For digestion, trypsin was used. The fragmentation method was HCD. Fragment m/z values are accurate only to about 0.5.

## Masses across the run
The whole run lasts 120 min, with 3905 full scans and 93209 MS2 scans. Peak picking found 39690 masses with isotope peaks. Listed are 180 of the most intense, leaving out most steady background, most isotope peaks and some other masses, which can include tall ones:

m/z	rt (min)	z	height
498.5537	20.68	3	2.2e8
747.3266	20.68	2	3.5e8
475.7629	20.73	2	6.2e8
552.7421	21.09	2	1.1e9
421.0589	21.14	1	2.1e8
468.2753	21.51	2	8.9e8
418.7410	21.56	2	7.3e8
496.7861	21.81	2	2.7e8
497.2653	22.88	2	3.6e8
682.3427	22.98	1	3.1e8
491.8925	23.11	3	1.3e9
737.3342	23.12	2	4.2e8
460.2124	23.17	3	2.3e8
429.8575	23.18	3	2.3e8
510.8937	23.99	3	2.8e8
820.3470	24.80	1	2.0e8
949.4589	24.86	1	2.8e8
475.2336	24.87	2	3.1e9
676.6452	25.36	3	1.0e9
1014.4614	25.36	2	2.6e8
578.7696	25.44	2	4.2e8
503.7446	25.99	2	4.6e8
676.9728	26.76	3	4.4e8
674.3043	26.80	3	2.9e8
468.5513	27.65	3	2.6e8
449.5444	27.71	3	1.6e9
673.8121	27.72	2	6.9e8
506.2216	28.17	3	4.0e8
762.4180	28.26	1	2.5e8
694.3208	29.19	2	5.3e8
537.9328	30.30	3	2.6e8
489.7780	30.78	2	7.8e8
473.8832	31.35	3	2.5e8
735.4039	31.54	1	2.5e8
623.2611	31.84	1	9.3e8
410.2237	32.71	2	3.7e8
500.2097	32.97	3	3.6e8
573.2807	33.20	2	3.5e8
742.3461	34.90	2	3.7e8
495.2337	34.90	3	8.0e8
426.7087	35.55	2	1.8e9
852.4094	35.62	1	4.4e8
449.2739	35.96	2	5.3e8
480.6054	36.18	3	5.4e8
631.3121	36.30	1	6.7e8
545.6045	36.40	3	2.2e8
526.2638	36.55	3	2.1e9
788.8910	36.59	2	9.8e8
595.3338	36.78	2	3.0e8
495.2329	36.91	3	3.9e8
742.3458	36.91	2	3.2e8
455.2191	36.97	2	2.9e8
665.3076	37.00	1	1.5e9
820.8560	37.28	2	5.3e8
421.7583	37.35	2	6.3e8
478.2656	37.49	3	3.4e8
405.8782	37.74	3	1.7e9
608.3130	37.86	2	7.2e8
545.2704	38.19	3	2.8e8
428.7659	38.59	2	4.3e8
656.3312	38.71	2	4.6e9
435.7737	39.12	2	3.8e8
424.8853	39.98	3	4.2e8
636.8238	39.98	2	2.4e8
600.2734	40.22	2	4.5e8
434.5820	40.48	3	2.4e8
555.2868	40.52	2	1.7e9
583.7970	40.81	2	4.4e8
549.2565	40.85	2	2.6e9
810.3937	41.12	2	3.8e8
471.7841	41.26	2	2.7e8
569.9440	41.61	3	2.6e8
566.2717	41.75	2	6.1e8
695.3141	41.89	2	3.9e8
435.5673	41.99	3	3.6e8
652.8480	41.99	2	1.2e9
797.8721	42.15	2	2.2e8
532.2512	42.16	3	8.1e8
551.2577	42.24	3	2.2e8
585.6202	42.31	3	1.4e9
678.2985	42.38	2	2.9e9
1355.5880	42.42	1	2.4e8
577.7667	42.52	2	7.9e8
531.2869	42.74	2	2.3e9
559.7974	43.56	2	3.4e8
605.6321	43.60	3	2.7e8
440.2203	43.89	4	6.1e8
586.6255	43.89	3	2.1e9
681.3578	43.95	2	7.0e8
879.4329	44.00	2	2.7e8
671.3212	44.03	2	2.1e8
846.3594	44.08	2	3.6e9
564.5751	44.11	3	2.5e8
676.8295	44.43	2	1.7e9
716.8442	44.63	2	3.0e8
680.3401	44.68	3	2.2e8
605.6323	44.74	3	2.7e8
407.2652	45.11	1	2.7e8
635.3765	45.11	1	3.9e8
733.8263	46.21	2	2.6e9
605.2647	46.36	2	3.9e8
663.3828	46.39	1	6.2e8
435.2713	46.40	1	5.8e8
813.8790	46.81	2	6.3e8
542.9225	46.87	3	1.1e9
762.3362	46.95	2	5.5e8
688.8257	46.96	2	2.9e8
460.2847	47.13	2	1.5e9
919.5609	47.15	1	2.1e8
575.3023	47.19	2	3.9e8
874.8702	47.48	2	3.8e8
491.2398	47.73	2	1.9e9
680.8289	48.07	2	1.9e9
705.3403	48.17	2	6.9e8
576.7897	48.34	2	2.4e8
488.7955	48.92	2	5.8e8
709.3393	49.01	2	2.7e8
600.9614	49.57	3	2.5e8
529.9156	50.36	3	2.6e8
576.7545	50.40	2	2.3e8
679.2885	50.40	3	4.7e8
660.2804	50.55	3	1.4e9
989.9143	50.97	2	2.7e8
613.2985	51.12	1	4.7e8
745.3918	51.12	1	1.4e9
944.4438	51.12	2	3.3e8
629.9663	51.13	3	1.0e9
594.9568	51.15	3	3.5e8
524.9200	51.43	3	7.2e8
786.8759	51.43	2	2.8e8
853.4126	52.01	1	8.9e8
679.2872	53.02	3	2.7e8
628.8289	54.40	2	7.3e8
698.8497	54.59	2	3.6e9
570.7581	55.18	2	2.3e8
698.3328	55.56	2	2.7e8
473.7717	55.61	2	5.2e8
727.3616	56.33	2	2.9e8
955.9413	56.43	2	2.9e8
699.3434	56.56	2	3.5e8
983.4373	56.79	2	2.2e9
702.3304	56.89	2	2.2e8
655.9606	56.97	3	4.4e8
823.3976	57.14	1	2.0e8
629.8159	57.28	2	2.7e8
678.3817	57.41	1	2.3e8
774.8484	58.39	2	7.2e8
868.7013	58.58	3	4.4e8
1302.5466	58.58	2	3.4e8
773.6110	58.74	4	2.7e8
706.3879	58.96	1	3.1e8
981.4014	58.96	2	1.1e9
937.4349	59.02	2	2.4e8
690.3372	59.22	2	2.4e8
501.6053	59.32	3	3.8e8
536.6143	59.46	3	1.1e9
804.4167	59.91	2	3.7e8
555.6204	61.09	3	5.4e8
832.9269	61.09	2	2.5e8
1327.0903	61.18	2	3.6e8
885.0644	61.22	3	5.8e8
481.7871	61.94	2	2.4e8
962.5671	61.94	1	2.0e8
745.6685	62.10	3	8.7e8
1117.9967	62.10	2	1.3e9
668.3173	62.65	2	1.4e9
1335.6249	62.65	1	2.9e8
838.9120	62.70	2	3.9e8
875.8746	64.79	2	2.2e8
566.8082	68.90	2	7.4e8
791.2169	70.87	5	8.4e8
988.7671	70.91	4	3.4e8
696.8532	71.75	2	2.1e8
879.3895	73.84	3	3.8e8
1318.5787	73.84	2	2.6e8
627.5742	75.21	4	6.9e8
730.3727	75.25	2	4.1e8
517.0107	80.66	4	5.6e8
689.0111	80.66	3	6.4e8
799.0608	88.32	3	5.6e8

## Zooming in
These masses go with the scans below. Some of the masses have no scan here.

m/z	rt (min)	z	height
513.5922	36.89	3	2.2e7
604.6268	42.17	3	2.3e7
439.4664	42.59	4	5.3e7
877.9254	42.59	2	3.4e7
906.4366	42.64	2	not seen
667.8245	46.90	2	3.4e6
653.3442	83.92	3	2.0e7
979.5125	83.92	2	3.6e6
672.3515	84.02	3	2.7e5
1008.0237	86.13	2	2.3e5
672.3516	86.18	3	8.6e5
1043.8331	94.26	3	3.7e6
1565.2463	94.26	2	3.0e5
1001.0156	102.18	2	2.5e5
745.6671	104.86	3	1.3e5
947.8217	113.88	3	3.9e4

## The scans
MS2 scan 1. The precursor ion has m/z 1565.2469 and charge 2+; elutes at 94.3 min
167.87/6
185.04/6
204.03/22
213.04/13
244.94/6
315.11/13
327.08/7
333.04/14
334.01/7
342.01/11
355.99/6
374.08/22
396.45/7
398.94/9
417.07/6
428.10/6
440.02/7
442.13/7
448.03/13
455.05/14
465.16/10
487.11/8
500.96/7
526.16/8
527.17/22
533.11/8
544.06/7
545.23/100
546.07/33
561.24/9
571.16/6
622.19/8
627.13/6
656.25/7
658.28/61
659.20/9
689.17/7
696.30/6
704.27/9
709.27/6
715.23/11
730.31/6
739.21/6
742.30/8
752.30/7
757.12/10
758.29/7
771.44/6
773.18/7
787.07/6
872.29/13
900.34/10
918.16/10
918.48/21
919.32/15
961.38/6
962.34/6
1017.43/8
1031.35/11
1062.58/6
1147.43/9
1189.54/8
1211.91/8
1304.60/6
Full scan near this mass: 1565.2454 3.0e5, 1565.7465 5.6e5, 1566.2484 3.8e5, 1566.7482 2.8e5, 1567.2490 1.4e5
Proposed peptides:
1. DEELGC[+57.0215]TLVELTYTSNDSALFILPDEGK (99%)
Interpreted peaks: 204.03 -> y2; 333.04 -> y3; 448.03 -> y4; 545.23 -> y5; 658.28 -> y6; 771.44 -> y7; 918.48 -> y8; 1031.35 -> y9; 1189.54 -> y11; 1304.60 -> y12; 244.94 -> b2; 374.08 -> b3; 487.11 -> b4; 544.06 -> b5; 704.27 -> b6; 918.16 -> b8; 1017.43 -> b9; 315.11 -> y3-18; 527.17 -> y5-18; 355.99 -> b3-18; 526.16 -> b5-18; 787.07 -> b7-18; 900.34 -> b8-18; 546.07 -> y5 13C; 659.20 -> y6 13C; 919.32 -> y8 13C

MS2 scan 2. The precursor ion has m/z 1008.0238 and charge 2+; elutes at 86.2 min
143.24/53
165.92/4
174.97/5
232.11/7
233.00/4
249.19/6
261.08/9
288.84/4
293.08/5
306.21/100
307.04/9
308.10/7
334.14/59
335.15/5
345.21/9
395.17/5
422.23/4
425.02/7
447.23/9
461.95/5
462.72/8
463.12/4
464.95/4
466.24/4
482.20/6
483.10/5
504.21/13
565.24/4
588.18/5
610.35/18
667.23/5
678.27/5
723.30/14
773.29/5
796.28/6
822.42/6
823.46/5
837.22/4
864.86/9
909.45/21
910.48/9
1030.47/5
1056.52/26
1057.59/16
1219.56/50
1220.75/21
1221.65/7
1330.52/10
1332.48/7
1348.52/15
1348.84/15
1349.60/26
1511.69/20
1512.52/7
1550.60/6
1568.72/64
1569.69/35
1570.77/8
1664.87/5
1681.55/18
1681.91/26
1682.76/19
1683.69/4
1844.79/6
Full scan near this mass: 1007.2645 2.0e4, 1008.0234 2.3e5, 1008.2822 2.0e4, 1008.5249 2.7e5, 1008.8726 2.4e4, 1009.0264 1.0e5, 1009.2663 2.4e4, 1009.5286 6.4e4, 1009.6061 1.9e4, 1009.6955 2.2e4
Proposed peptides:
1. [+57.0215]-LYLGYEYFSVIQHLGR (85%)
Interpreted peaks: 174.97 -> y1; 232.11 -> y2; 345.21 -> y3; 482.20 -> y4; 610.35 -> y5; 723.30 -> y6; 822.42 -> y7; 909.45 -> y8; 1056.52 -> y9; 1219.56 -> y10; 1348.52 -> y11; 1511.69 -> y12; 1568.72 -> y13; 1681.91 -> y14; 1844.79 -> y15; 334.14 -> b2; 447.23 -> b3; 504.21 -> b4; 667.23 -> b5; 796.28 -> b6; 1550.60 -> y13-18; 1664.87 -> y14-17; 143.24 -> a1; 306.21 -> a2; 910.48 -> y8 13C; 1057.59 -> y9 13C; 1220.75 -> y10 13C; 1512.52 -> y12 13C; 1569.69 -> y13 13C; 1682.76 -> y14 13C

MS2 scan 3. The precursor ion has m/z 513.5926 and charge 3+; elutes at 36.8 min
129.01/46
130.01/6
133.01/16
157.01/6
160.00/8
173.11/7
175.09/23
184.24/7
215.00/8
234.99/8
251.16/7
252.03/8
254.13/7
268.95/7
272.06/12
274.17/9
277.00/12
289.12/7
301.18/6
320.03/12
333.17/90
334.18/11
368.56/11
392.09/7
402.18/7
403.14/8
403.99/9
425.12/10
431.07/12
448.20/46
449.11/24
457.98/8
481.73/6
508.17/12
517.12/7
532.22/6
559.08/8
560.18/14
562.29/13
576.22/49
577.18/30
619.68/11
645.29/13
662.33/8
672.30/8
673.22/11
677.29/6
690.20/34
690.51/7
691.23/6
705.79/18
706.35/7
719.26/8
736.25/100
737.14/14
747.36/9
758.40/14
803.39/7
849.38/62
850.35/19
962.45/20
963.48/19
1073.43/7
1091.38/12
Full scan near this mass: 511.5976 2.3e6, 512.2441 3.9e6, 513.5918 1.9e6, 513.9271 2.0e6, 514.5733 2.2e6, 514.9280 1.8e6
Proposed peptides:
1. KGDFELLC[+57.0215]KDGTR (99%)
Interpreted peaks: 175.09 -> y1; 333.17 -> y3; 576.22 -> y5; 736.25 -> y6; 368.56 -> y6^2+; 849.38 -> y7; 425.12 -> y7^2+; 962.45 -> y8; 481.73 -> y8^2+; 619.68 -> y10^2+; 677.29 -> y11^2+; 705.79 -> y12^2+; 301.18 -> b3; 690.20 -> b6; 803.39 -> b7; 402.18 -> b7^2+; 157.01 -> y1-18; 719.26 -> y6-17; 560.18 -> b5-17; 672.30 -> b6-18; 431.07 -> b4-17 or y4-17; 448.20 -> y4 or b4; 1091.38 -> y9 or b9; 737.14 -> y6 13C; 850.35 -> y7 13C

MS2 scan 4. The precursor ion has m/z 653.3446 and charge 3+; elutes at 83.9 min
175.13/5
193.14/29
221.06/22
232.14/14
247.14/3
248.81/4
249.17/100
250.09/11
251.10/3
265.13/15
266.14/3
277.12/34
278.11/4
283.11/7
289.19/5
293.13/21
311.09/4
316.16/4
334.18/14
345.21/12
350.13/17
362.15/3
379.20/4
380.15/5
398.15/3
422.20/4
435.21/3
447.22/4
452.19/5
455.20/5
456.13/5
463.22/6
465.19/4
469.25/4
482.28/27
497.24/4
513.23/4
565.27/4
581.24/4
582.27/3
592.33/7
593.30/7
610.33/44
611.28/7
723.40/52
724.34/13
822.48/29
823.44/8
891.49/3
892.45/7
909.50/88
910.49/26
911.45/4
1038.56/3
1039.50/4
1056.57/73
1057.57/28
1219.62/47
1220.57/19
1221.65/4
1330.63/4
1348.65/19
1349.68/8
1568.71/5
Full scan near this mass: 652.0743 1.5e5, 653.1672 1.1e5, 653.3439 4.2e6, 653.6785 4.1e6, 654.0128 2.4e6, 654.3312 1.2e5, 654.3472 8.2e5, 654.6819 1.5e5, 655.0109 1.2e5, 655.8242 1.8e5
Against scan 2, this peptide measures about 57.02 Da lighter. Recurring here: scan 2's y3, y4, y6, y7, y8, y9, y10 and y13. Shifted by that mass: that scan's b2 to 277.12, b4 to 447.22.
Proposed peptides:
1. LYLGYEYFSVIQHLGR (98%)
Interpreted peaks: 175.13 -> y1; 232.14 -> y2; 345.21 -> y3; 482.28 -> y4; 723.40 -> y6; 822.48 -> y7; 909.50 -> y8; 455.20 -> y8^2+; 1056.57 -> y9; 1219.62 -> y10; 1568.71 -> y13; 277.12 -> b2; 447.22 -> b4; 465.19 -> y4-17; 891.49 -> y8-18; 1038.56 -> y9-18; 1039.50 -> y9-17; 249.17 -> a2; 610.33 -> y5 or b5; 1348.65 -> y11 or b11; 724.34 -> y6 13C; 823.44 -> y7 13C; 910.49 -> y8 13C; 1057.57 -> y9 13C; 1220.57 -> y10 13C

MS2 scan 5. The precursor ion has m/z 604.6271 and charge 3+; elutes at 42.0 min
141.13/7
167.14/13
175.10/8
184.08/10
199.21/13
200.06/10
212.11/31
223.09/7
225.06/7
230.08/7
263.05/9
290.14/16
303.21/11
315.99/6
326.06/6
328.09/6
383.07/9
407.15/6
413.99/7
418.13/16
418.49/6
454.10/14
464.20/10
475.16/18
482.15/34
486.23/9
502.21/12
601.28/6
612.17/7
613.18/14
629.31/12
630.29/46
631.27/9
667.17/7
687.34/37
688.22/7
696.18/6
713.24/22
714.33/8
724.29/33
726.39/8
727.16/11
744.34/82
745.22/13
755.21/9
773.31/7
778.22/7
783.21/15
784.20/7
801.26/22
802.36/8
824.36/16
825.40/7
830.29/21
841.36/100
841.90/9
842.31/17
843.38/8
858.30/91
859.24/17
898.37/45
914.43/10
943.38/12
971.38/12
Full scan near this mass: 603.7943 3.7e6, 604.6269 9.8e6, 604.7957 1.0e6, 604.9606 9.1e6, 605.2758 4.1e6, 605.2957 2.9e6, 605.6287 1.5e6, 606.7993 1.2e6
Proposed peptides: none found

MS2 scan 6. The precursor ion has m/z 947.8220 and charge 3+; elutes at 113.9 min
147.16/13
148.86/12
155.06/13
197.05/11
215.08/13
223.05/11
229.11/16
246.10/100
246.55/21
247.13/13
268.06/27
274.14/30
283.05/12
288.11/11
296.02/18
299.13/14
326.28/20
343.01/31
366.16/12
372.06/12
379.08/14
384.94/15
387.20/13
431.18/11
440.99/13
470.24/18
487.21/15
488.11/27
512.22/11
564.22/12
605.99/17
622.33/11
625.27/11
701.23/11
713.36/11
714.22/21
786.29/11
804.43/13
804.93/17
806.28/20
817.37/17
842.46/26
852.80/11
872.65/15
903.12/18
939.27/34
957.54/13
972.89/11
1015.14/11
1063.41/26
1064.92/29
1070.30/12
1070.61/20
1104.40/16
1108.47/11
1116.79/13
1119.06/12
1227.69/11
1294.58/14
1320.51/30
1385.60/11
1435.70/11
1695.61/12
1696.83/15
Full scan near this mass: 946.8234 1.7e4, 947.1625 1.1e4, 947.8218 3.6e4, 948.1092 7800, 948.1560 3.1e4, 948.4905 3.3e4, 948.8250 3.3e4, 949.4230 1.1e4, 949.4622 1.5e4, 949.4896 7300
Proposed peptides:
1. [+43.0058]-MVLTVEPGIYFIDHLLDEALADPAR (90%)
Interpreted peaks: 246.10 -> y2; 343.01 -> y3; 713.36 -> y7; 842.46 -> y8; 957.54 -> y9; 1070.61 -> y10; 1320.51 -> y12; 1435.70 -> y13; 1015.14 -> y18^2+; 1063.41 -> y19^2+; 274.14 -> b2; 387.20 -> b3; 488.11 -> b4; 1064.92 -> b18^2+; 229.11 -> y2-17; 512.22 -> y5-17; 625.27 -> y6-17; 1119.06 -> y20-18^2+; 470.24 -> b4-18; 147.16 -> a1

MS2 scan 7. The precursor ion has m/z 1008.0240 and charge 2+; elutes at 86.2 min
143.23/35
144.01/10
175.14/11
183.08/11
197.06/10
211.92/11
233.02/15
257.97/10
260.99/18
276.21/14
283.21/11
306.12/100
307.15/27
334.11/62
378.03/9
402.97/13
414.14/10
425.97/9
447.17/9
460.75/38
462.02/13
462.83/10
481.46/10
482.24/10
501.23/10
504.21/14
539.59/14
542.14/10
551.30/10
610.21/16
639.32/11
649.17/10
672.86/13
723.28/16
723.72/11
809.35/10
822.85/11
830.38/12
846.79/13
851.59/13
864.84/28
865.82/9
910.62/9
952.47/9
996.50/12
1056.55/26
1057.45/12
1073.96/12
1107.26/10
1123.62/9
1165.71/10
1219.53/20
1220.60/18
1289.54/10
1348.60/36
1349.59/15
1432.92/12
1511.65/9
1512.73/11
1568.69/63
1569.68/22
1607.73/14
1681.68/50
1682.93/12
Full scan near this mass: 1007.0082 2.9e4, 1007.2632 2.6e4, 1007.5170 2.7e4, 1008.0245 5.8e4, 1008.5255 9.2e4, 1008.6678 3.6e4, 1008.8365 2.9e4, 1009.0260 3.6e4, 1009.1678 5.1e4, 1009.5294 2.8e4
Same precursor as scan 2 and at about the same time. The peaks in common include that scan's y5, y6, y9, y10, y11, y12, y13 and y14.
Proposed peptides:
1. [+57.0215]-LYLGYEYFSVIQHLGR (65%)
Interpreted peaks: 175.14 -> y1; 482.24 -> y4; 610.21 -> y5; 723.28 -> y6; 1056.55 -> y9; 1219.53 -> y10; 1348.60 -> y11; 1511.65 -> y12; 1568.69 -> y13; 1681.68 -> y14; 334.11 -> b2; 447.17 -> b3; 504.21 -> b4; 649.17 -> b5-18; 306.12 -> a2; 639.32 -> a5; 1057.45 -> y9 13C; 1220.60 -> y10 13C; 1349.59 -> y11 13C; 1569.68 -> y13 13C

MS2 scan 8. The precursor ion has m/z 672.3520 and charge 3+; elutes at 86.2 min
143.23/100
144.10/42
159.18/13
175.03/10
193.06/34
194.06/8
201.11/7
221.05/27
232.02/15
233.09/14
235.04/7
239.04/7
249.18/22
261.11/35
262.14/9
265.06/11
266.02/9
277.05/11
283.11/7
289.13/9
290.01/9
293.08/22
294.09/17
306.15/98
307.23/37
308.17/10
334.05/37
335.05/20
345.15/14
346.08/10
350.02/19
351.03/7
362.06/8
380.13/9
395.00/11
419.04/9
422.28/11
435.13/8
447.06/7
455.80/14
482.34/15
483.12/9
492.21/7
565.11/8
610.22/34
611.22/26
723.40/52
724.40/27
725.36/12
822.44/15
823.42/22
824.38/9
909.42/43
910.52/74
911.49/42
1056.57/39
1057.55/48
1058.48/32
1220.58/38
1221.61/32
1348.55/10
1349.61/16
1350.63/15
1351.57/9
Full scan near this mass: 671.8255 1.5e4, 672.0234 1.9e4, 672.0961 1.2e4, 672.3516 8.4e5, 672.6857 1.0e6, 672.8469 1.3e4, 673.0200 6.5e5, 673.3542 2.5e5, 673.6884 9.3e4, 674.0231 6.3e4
The same neutral mass as scan 2, in a different charge state and at about the same time. The peaks in common include scan 2's y3, y4, y5, y6, y7, y8, y9 and y11.
Proposed peptides:
1. [+57.0215]-LYLGYEYFSVIQHLGR (65%)
Interpreted peaks: 175.03 -> y1; 232.02 -> y2; 345.15 -> y3; 482.34 -> y4; 610.22 -> y5; 723.40 -> y6; 362.06 -> y6^2+; 822.44 -> y7; 909.42 -> y8; 1056.57 -> y9; 1348.55 -> y11; 334.05 -> b2; 447.06 -> b3; 306.15 -> a2; 724.40 -> y6 13C

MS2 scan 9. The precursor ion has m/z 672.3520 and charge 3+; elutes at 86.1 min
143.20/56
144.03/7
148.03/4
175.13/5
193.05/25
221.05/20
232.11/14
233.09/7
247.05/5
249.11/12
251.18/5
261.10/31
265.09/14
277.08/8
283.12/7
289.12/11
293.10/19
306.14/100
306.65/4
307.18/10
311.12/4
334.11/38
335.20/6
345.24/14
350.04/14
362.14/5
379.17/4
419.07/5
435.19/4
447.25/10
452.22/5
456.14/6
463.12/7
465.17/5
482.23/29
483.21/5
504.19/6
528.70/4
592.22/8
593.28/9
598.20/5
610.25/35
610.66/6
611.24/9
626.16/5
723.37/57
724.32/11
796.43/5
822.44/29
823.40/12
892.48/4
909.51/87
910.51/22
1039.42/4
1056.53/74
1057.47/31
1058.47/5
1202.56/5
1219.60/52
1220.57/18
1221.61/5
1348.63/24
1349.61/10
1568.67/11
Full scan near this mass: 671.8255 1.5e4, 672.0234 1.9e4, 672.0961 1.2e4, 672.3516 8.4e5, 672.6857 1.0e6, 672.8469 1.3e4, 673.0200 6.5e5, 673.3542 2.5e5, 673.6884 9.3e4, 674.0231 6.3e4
Same neutral mass as scan 2, in a different charge state and at about the same time. The peaks in common include scan 2's y5, y6, y7, y8, y9, y10, y11 and y13.
Proposed peptides:
1. [+57.0215]-LYLGYEYFSVIQHLGR (70%)
Interpreted peaks: 175.13 -> y1; 232.11 -> y2; 345.24 -> y3; 482.23 -> y4; 610.25 -> y5; 723.37 -> y6; 362.14 -> y6^2+; 822.44 -> y7; 909.51 -> y8; 1056.53 -> y9; 528.70 -> y9^2+; 1219.60 -> y10; 1348.63 -> y11; 1568.67 -> y13; 334.11 -> b2; 447.25 -> b3; 504.19 -> b4; 796.43 -> b6; 465.17 -> y4-17; 592.22 -> y5-18; 593.28 -> y5-17; 1039.42 -> y9-17; 1202.56 -> y10-17; 143.20 -> a1; 306.14 -> a2; 483.21 -> y4 13C; 724.32 -> y6 13C; 823.40 -> y7 13C; 910.51 -> y8 13C; 1057.47 -> y9 13C; 1220.57 -> y10 13C; 1349.61 -> y11 13C

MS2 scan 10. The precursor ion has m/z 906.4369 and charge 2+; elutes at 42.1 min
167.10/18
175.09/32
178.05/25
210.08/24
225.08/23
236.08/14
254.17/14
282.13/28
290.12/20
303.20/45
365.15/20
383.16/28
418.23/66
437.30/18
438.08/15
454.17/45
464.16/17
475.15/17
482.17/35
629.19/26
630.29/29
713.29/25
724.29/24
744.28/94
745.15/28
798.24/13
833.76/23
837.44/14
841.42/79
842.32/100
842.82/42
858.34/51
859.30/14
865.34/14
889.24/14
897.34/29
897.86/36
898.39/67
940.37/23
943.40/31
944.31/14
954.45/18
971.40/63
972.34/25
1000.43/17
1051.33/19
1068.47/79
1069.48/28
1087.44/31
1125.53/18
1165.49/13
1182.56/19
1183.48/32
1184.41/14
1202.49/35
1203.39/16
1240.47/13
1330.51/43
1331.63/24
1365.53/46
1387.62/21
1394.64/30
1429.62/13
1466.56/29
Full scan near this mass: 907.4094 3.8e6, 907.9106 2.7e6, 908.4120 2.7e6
Proposed peptides:
1. [+57.0215]-HSTVFDNLPNPDDRK (40%)
2. H[+57.0215]STVFDNLPNPDDRK (30%)
Too few site-determining ions to place the modification firmly.
Interpreted peaks for the first candidate: 303.20 -> y2; 418.23 -> y3; 630.29 -> y5; 841.42 -> y7; 954.45 -> y8; 1068.47 -> y9; 1183.48 -> y10; 1330.51 -> y11; 1429.62 -> y12; 282.13 -> b2; 383.16 -> b3; 482.17 -> b4; 629.19 -> b5; 858.34 -> b7; 971.40 -> b8; 1182.56 -> b10; 1394.64 -> b12; 365.15 -> b3-18; 464.16 -> b4-18; 167.10 -> a1; 254.17 -> a2; 454.17 -> a4; 744.28 -> y6 or b6; 1165.49 -> b10-17 or y10-18; 897.86 -> parent-18^2+; 898.39 -> parent-17^2+; 859.30 -> b7 13C; 972.34 -> b8 13C; 1069.48 -> y9 13C; 1184.41 -> y10 13C; 1331.63 -> y11 13C

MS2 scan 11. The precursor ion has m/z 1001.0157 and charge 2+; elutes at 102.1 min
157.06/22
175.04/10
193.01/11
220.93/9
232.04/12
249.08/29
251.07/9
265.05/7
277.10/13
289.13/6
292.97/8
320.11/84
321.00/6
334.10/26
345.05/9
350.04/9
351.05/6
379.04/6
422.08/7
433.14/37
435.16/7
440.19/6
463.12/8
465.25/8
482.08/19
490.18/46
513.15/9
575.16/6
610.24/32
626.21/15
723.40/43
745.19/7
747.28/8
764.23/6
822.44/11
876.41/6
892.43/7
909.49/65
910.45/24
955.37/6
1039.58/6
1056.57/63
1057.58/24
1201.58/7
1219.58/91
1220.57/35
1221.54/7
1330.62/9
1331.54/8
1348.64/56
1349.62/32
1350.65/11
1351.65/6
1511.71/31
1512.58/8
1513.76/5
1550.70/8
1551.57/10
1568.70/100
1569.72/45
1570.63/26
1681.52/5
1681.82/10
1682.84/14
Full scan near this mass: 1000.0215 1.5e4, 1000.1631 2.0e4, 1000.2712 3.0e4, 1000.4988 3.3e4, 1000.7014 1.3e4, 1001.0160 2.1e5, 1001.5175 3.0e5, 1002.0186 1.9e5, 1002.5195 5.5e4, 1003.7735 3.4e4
Relative to scan 2, the neutral mass is about 14.02 Da lighter. Recurring here: that scan's y7, y8, y9, y10, y11, y12, y13 and y14. Shifted by that mass: scan 2's b2 to 320.11, b3 to 433.14, b4 to 490.18.
Proposed peptides:
1. [+43.0058]-LYLGYEYFSVIQHLGR (90%)
Interpreted peaks: 175.04 -> y1; 232.04 -> y2; 345.05 -> y3; 482.08 -> y4; 610.24 -> y5; 723.40 -> y6; 822.44 -> y7; 909.49 -> y8; 1056.57 -> y9; 1219.58 -> y10; 1348.64 -> y11; 1511.71 -> y12; 1568.70 -> y13; 1681.82 -> y14; 157.06 -> b1; 320.11 -> b2; 433.14 -> b3; 490.18 -> b4; 465.25 -> y4-17; 892.43 -> y8-17; 1039.58 -> y9-17; 1201.58 -> y10-18; 1330.62 -> y11-18; 747.28 -> y12-18^2+; 1550.70 -> y13-18; 764.23 -> b6-18; 910.45 -> y8 13C; 1057.58 -> y9 13C; 1220.57 -> y10 13C; 1349.62 -> y11 13C; 1512.58 -> y12 13C; 1569.72 -> y13 13C

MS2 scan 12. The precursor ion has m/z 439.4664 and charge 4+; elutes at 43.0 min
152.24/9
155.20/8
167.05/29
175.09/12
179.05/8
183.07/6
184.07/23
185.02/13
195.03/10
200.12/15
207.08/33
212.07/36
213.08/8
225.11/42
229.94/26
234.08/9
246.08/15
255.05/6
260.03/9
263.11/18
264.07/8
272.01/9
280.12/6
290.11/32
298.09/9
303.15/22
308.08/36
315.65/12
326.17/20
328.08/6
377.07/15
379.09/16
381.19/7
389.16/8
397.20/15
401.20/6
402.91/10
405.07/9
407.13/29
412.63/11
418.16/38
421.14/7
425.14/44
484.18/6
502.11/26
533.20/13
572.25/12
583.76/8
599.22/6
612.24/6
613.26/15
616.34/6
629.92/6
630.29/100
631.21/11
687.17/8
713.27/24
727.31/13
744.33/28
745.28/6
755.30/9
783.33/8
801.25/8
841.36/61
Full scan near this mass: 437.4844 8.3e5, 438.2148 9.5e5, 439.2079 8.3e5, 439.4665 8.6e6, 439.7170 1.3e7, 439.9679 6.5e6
Proposed peptides:
1. HSTVFDNLPNPDDRK (99%)
Interpreted peaks: 303.15 -> y2; 152.24 -> y2^2+; 418.16 -> y3; 533.20 -> y4; 630.29 -> y5; 315.65 -> y5^2+; 744.33 -> y6; 841.36 -> y7; 421.14 -> y7^2+; 225.11 -> b2; 326.17 -> b3; 425.14 -> b4; 572.25 -> b5; 687.17 -> b6; 801.25 -> b7; 613.26 -> y5-17; 207.08 -> b2-18; 308.08 -> b3-18; 407.13 -> b4-18; 783.33 -> b7-18; 298.09 -> a3; 397.20 -> a4; 727.31 -> y6-17 or b13^2+; 631.21 -> y5 13C; 745.28 -> y6 13C

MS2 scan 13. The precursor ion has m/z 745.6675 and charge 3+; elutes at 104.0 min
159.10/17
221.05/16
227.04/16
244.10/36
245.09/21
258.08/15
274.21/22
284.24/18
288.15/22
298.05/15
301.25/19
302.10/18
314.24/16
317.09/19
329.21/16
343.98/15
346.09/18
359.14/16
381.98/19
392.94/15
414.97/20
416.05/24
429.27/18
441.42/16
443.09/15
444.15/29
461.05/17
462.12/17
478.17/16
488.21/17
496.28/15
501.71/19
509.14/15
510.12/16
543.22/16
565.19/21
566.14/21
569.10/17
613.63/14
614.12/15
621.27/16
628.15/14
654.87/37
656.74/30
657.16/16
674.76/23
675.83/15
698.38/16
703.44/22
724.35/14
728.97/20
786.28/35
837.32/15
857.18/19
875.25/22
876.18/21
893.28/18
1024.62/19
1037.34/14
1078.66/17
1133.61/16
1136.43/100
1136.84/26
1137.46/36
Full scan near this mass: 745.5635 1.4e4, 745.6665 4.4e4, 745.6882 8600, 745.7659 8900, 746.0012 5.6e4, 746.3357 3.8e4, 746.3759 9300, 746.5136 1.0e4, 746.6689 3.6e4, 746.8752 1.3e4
Proposed peptides: not identified

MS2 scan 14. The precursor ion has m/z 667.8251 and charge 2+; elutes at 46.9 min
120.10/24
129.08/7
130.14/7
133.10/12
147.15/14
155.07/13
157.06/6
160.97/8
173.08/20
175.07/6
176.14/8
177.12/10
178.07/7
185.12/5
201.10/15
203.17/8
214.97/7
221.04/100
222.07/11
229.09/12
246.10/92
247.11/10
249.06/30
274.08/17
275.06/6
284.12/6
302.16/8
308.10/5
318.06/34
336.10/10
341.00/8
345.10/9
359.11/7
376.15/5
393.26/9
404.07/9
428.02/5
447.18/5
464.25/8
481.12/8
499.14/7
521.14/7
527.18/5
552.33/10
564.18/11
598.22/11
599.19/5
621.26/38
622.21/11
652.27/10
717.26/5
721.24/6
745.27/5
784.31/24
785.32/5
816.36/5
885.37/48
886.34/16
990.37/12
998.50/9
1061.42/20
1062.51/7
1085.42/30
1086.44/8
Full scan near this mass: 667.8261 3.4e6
Proposed peptides:
1. TFSITYGC[+57.0215]GTVK picked at isotope +1 (99%)
Interpreted peaks: 147.15 -> y1; 246.10 -> y2; 404.07 -> y4; 564.18 -> y5; 621.26 -> y6; 784.31 -> y7; 885.37 -> y8; 998.50 -> y9; 1085.42 -> y10; 249.06 -> b2; 336.10 -> b3; 129.08 -> y1-18; 229.09 -> y2-17; 318.06 -> b3-18; 221.04 -> a2; 308.10 -> a3; 120.10 -> imm(F); 622.21 -> y6 13C; 785.32 -> y7 13C; 886.34 -> y8 13C; 1086.44 -> y10 13C

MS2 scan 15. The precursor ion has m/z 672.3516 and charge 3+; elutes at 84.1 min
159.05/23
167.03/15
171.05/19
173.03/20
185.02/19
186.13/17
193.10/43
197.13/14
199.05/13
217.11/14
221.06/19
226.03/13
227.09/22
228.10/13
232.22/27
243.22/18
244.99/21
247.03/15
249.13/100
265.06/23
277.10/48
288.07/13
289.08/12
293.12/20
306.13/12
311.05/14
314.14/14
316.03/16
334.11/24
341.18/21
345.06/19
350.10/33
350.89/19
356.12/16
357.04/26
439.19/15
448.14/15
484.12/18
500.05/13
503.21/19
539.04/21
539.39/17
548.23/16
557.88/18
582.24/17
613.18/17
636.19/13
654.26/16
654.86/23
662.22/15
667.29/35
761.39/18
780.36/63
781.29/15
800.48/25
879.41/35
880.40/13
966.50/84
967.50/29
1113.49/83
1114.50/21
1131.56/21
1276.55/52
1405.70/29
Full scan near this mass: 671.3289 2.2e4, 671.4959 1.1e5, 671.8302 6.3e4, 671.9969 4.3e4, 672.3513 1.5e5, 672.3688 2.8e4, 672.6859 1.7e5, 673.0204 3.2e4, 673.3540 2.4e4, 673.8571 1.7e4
Relative to scan 4, the neutral mass is about 57.02 Da heavier. The peaks in common include scan 4's b2, y2 and y3. Moved by the same mass, divided by the ion's charge: that scan's y6 to 780.36, y7 to 879.41, y8 to 966.50, y8^2+ to 484.12, y9 to 1113.49.
Proposed peptides:
1. LYLGYEYFSVIQH[+57.0215]LGR (85%)
Interpreted peaks: 232.22 -> y2; 345.06 -> y3; 173.03 -> y3^2+; 667.29 -> y5; 334.11 -> y5^2+; 780.36 -> y6; 879.41 -> y7; 966.50 -> y8; 484.12 -> y8^2+; 1113.49 -> y9; 1276.55 -> y10; 1405.70 -> y11; 277.10 -> b2; 548.23 -> y9-18^2+; 249.13 -> a2; 582.24 -> a5; 781.29 -> y6 13C; 880.40 -> y7 13C; 967.50 -> y8 13C; 1114.50 -> y9 13C

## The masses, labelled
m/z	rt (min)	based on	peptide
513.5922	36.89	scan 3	KGDFELLC[+57.0215]KDGTR
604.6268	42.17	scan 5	no label
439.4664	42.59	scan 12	HSTVFDNLPNPDDRK
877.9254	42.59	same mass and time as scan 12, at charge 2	HSTVFDNLPNPDDRK
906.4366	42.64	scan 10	[+57.0215]-HSTVFDNLPNPDDRK (only a guess)
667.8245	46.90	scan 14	TFSITYGC[+57.0215]GTVK picked at isotope +1
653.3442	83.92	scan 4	LYLGYEYFSVIQHLGR
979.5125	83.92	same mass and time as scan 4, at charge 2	LYLGYEYFSVIQHLGR
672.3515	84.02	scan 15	LYLGYEYFSVIQH[+57.0215]LGR
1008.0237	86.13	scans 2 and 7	[+57.0215]-LYLGYEYFSVIQHLGR
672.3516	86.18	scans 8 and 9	[+57.0215]-LYLGYEYFSVIQHLGR (uncertain)
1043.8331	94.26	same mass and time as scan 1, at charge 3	DEELGC[+57.0215]TLVELTYTSNDSALFILPDEGK
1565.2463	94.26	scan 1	DEELGC[+57.0215]TLVELTYTSNDSALFILPDEGK
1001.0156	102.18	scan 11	[+43.0058]-LYLGYEYFSVIQHLGR
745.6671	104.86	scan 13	no label
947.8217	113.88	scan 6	[+43.0058]-MVLTVEPGIYFIDHLLDEALADPAR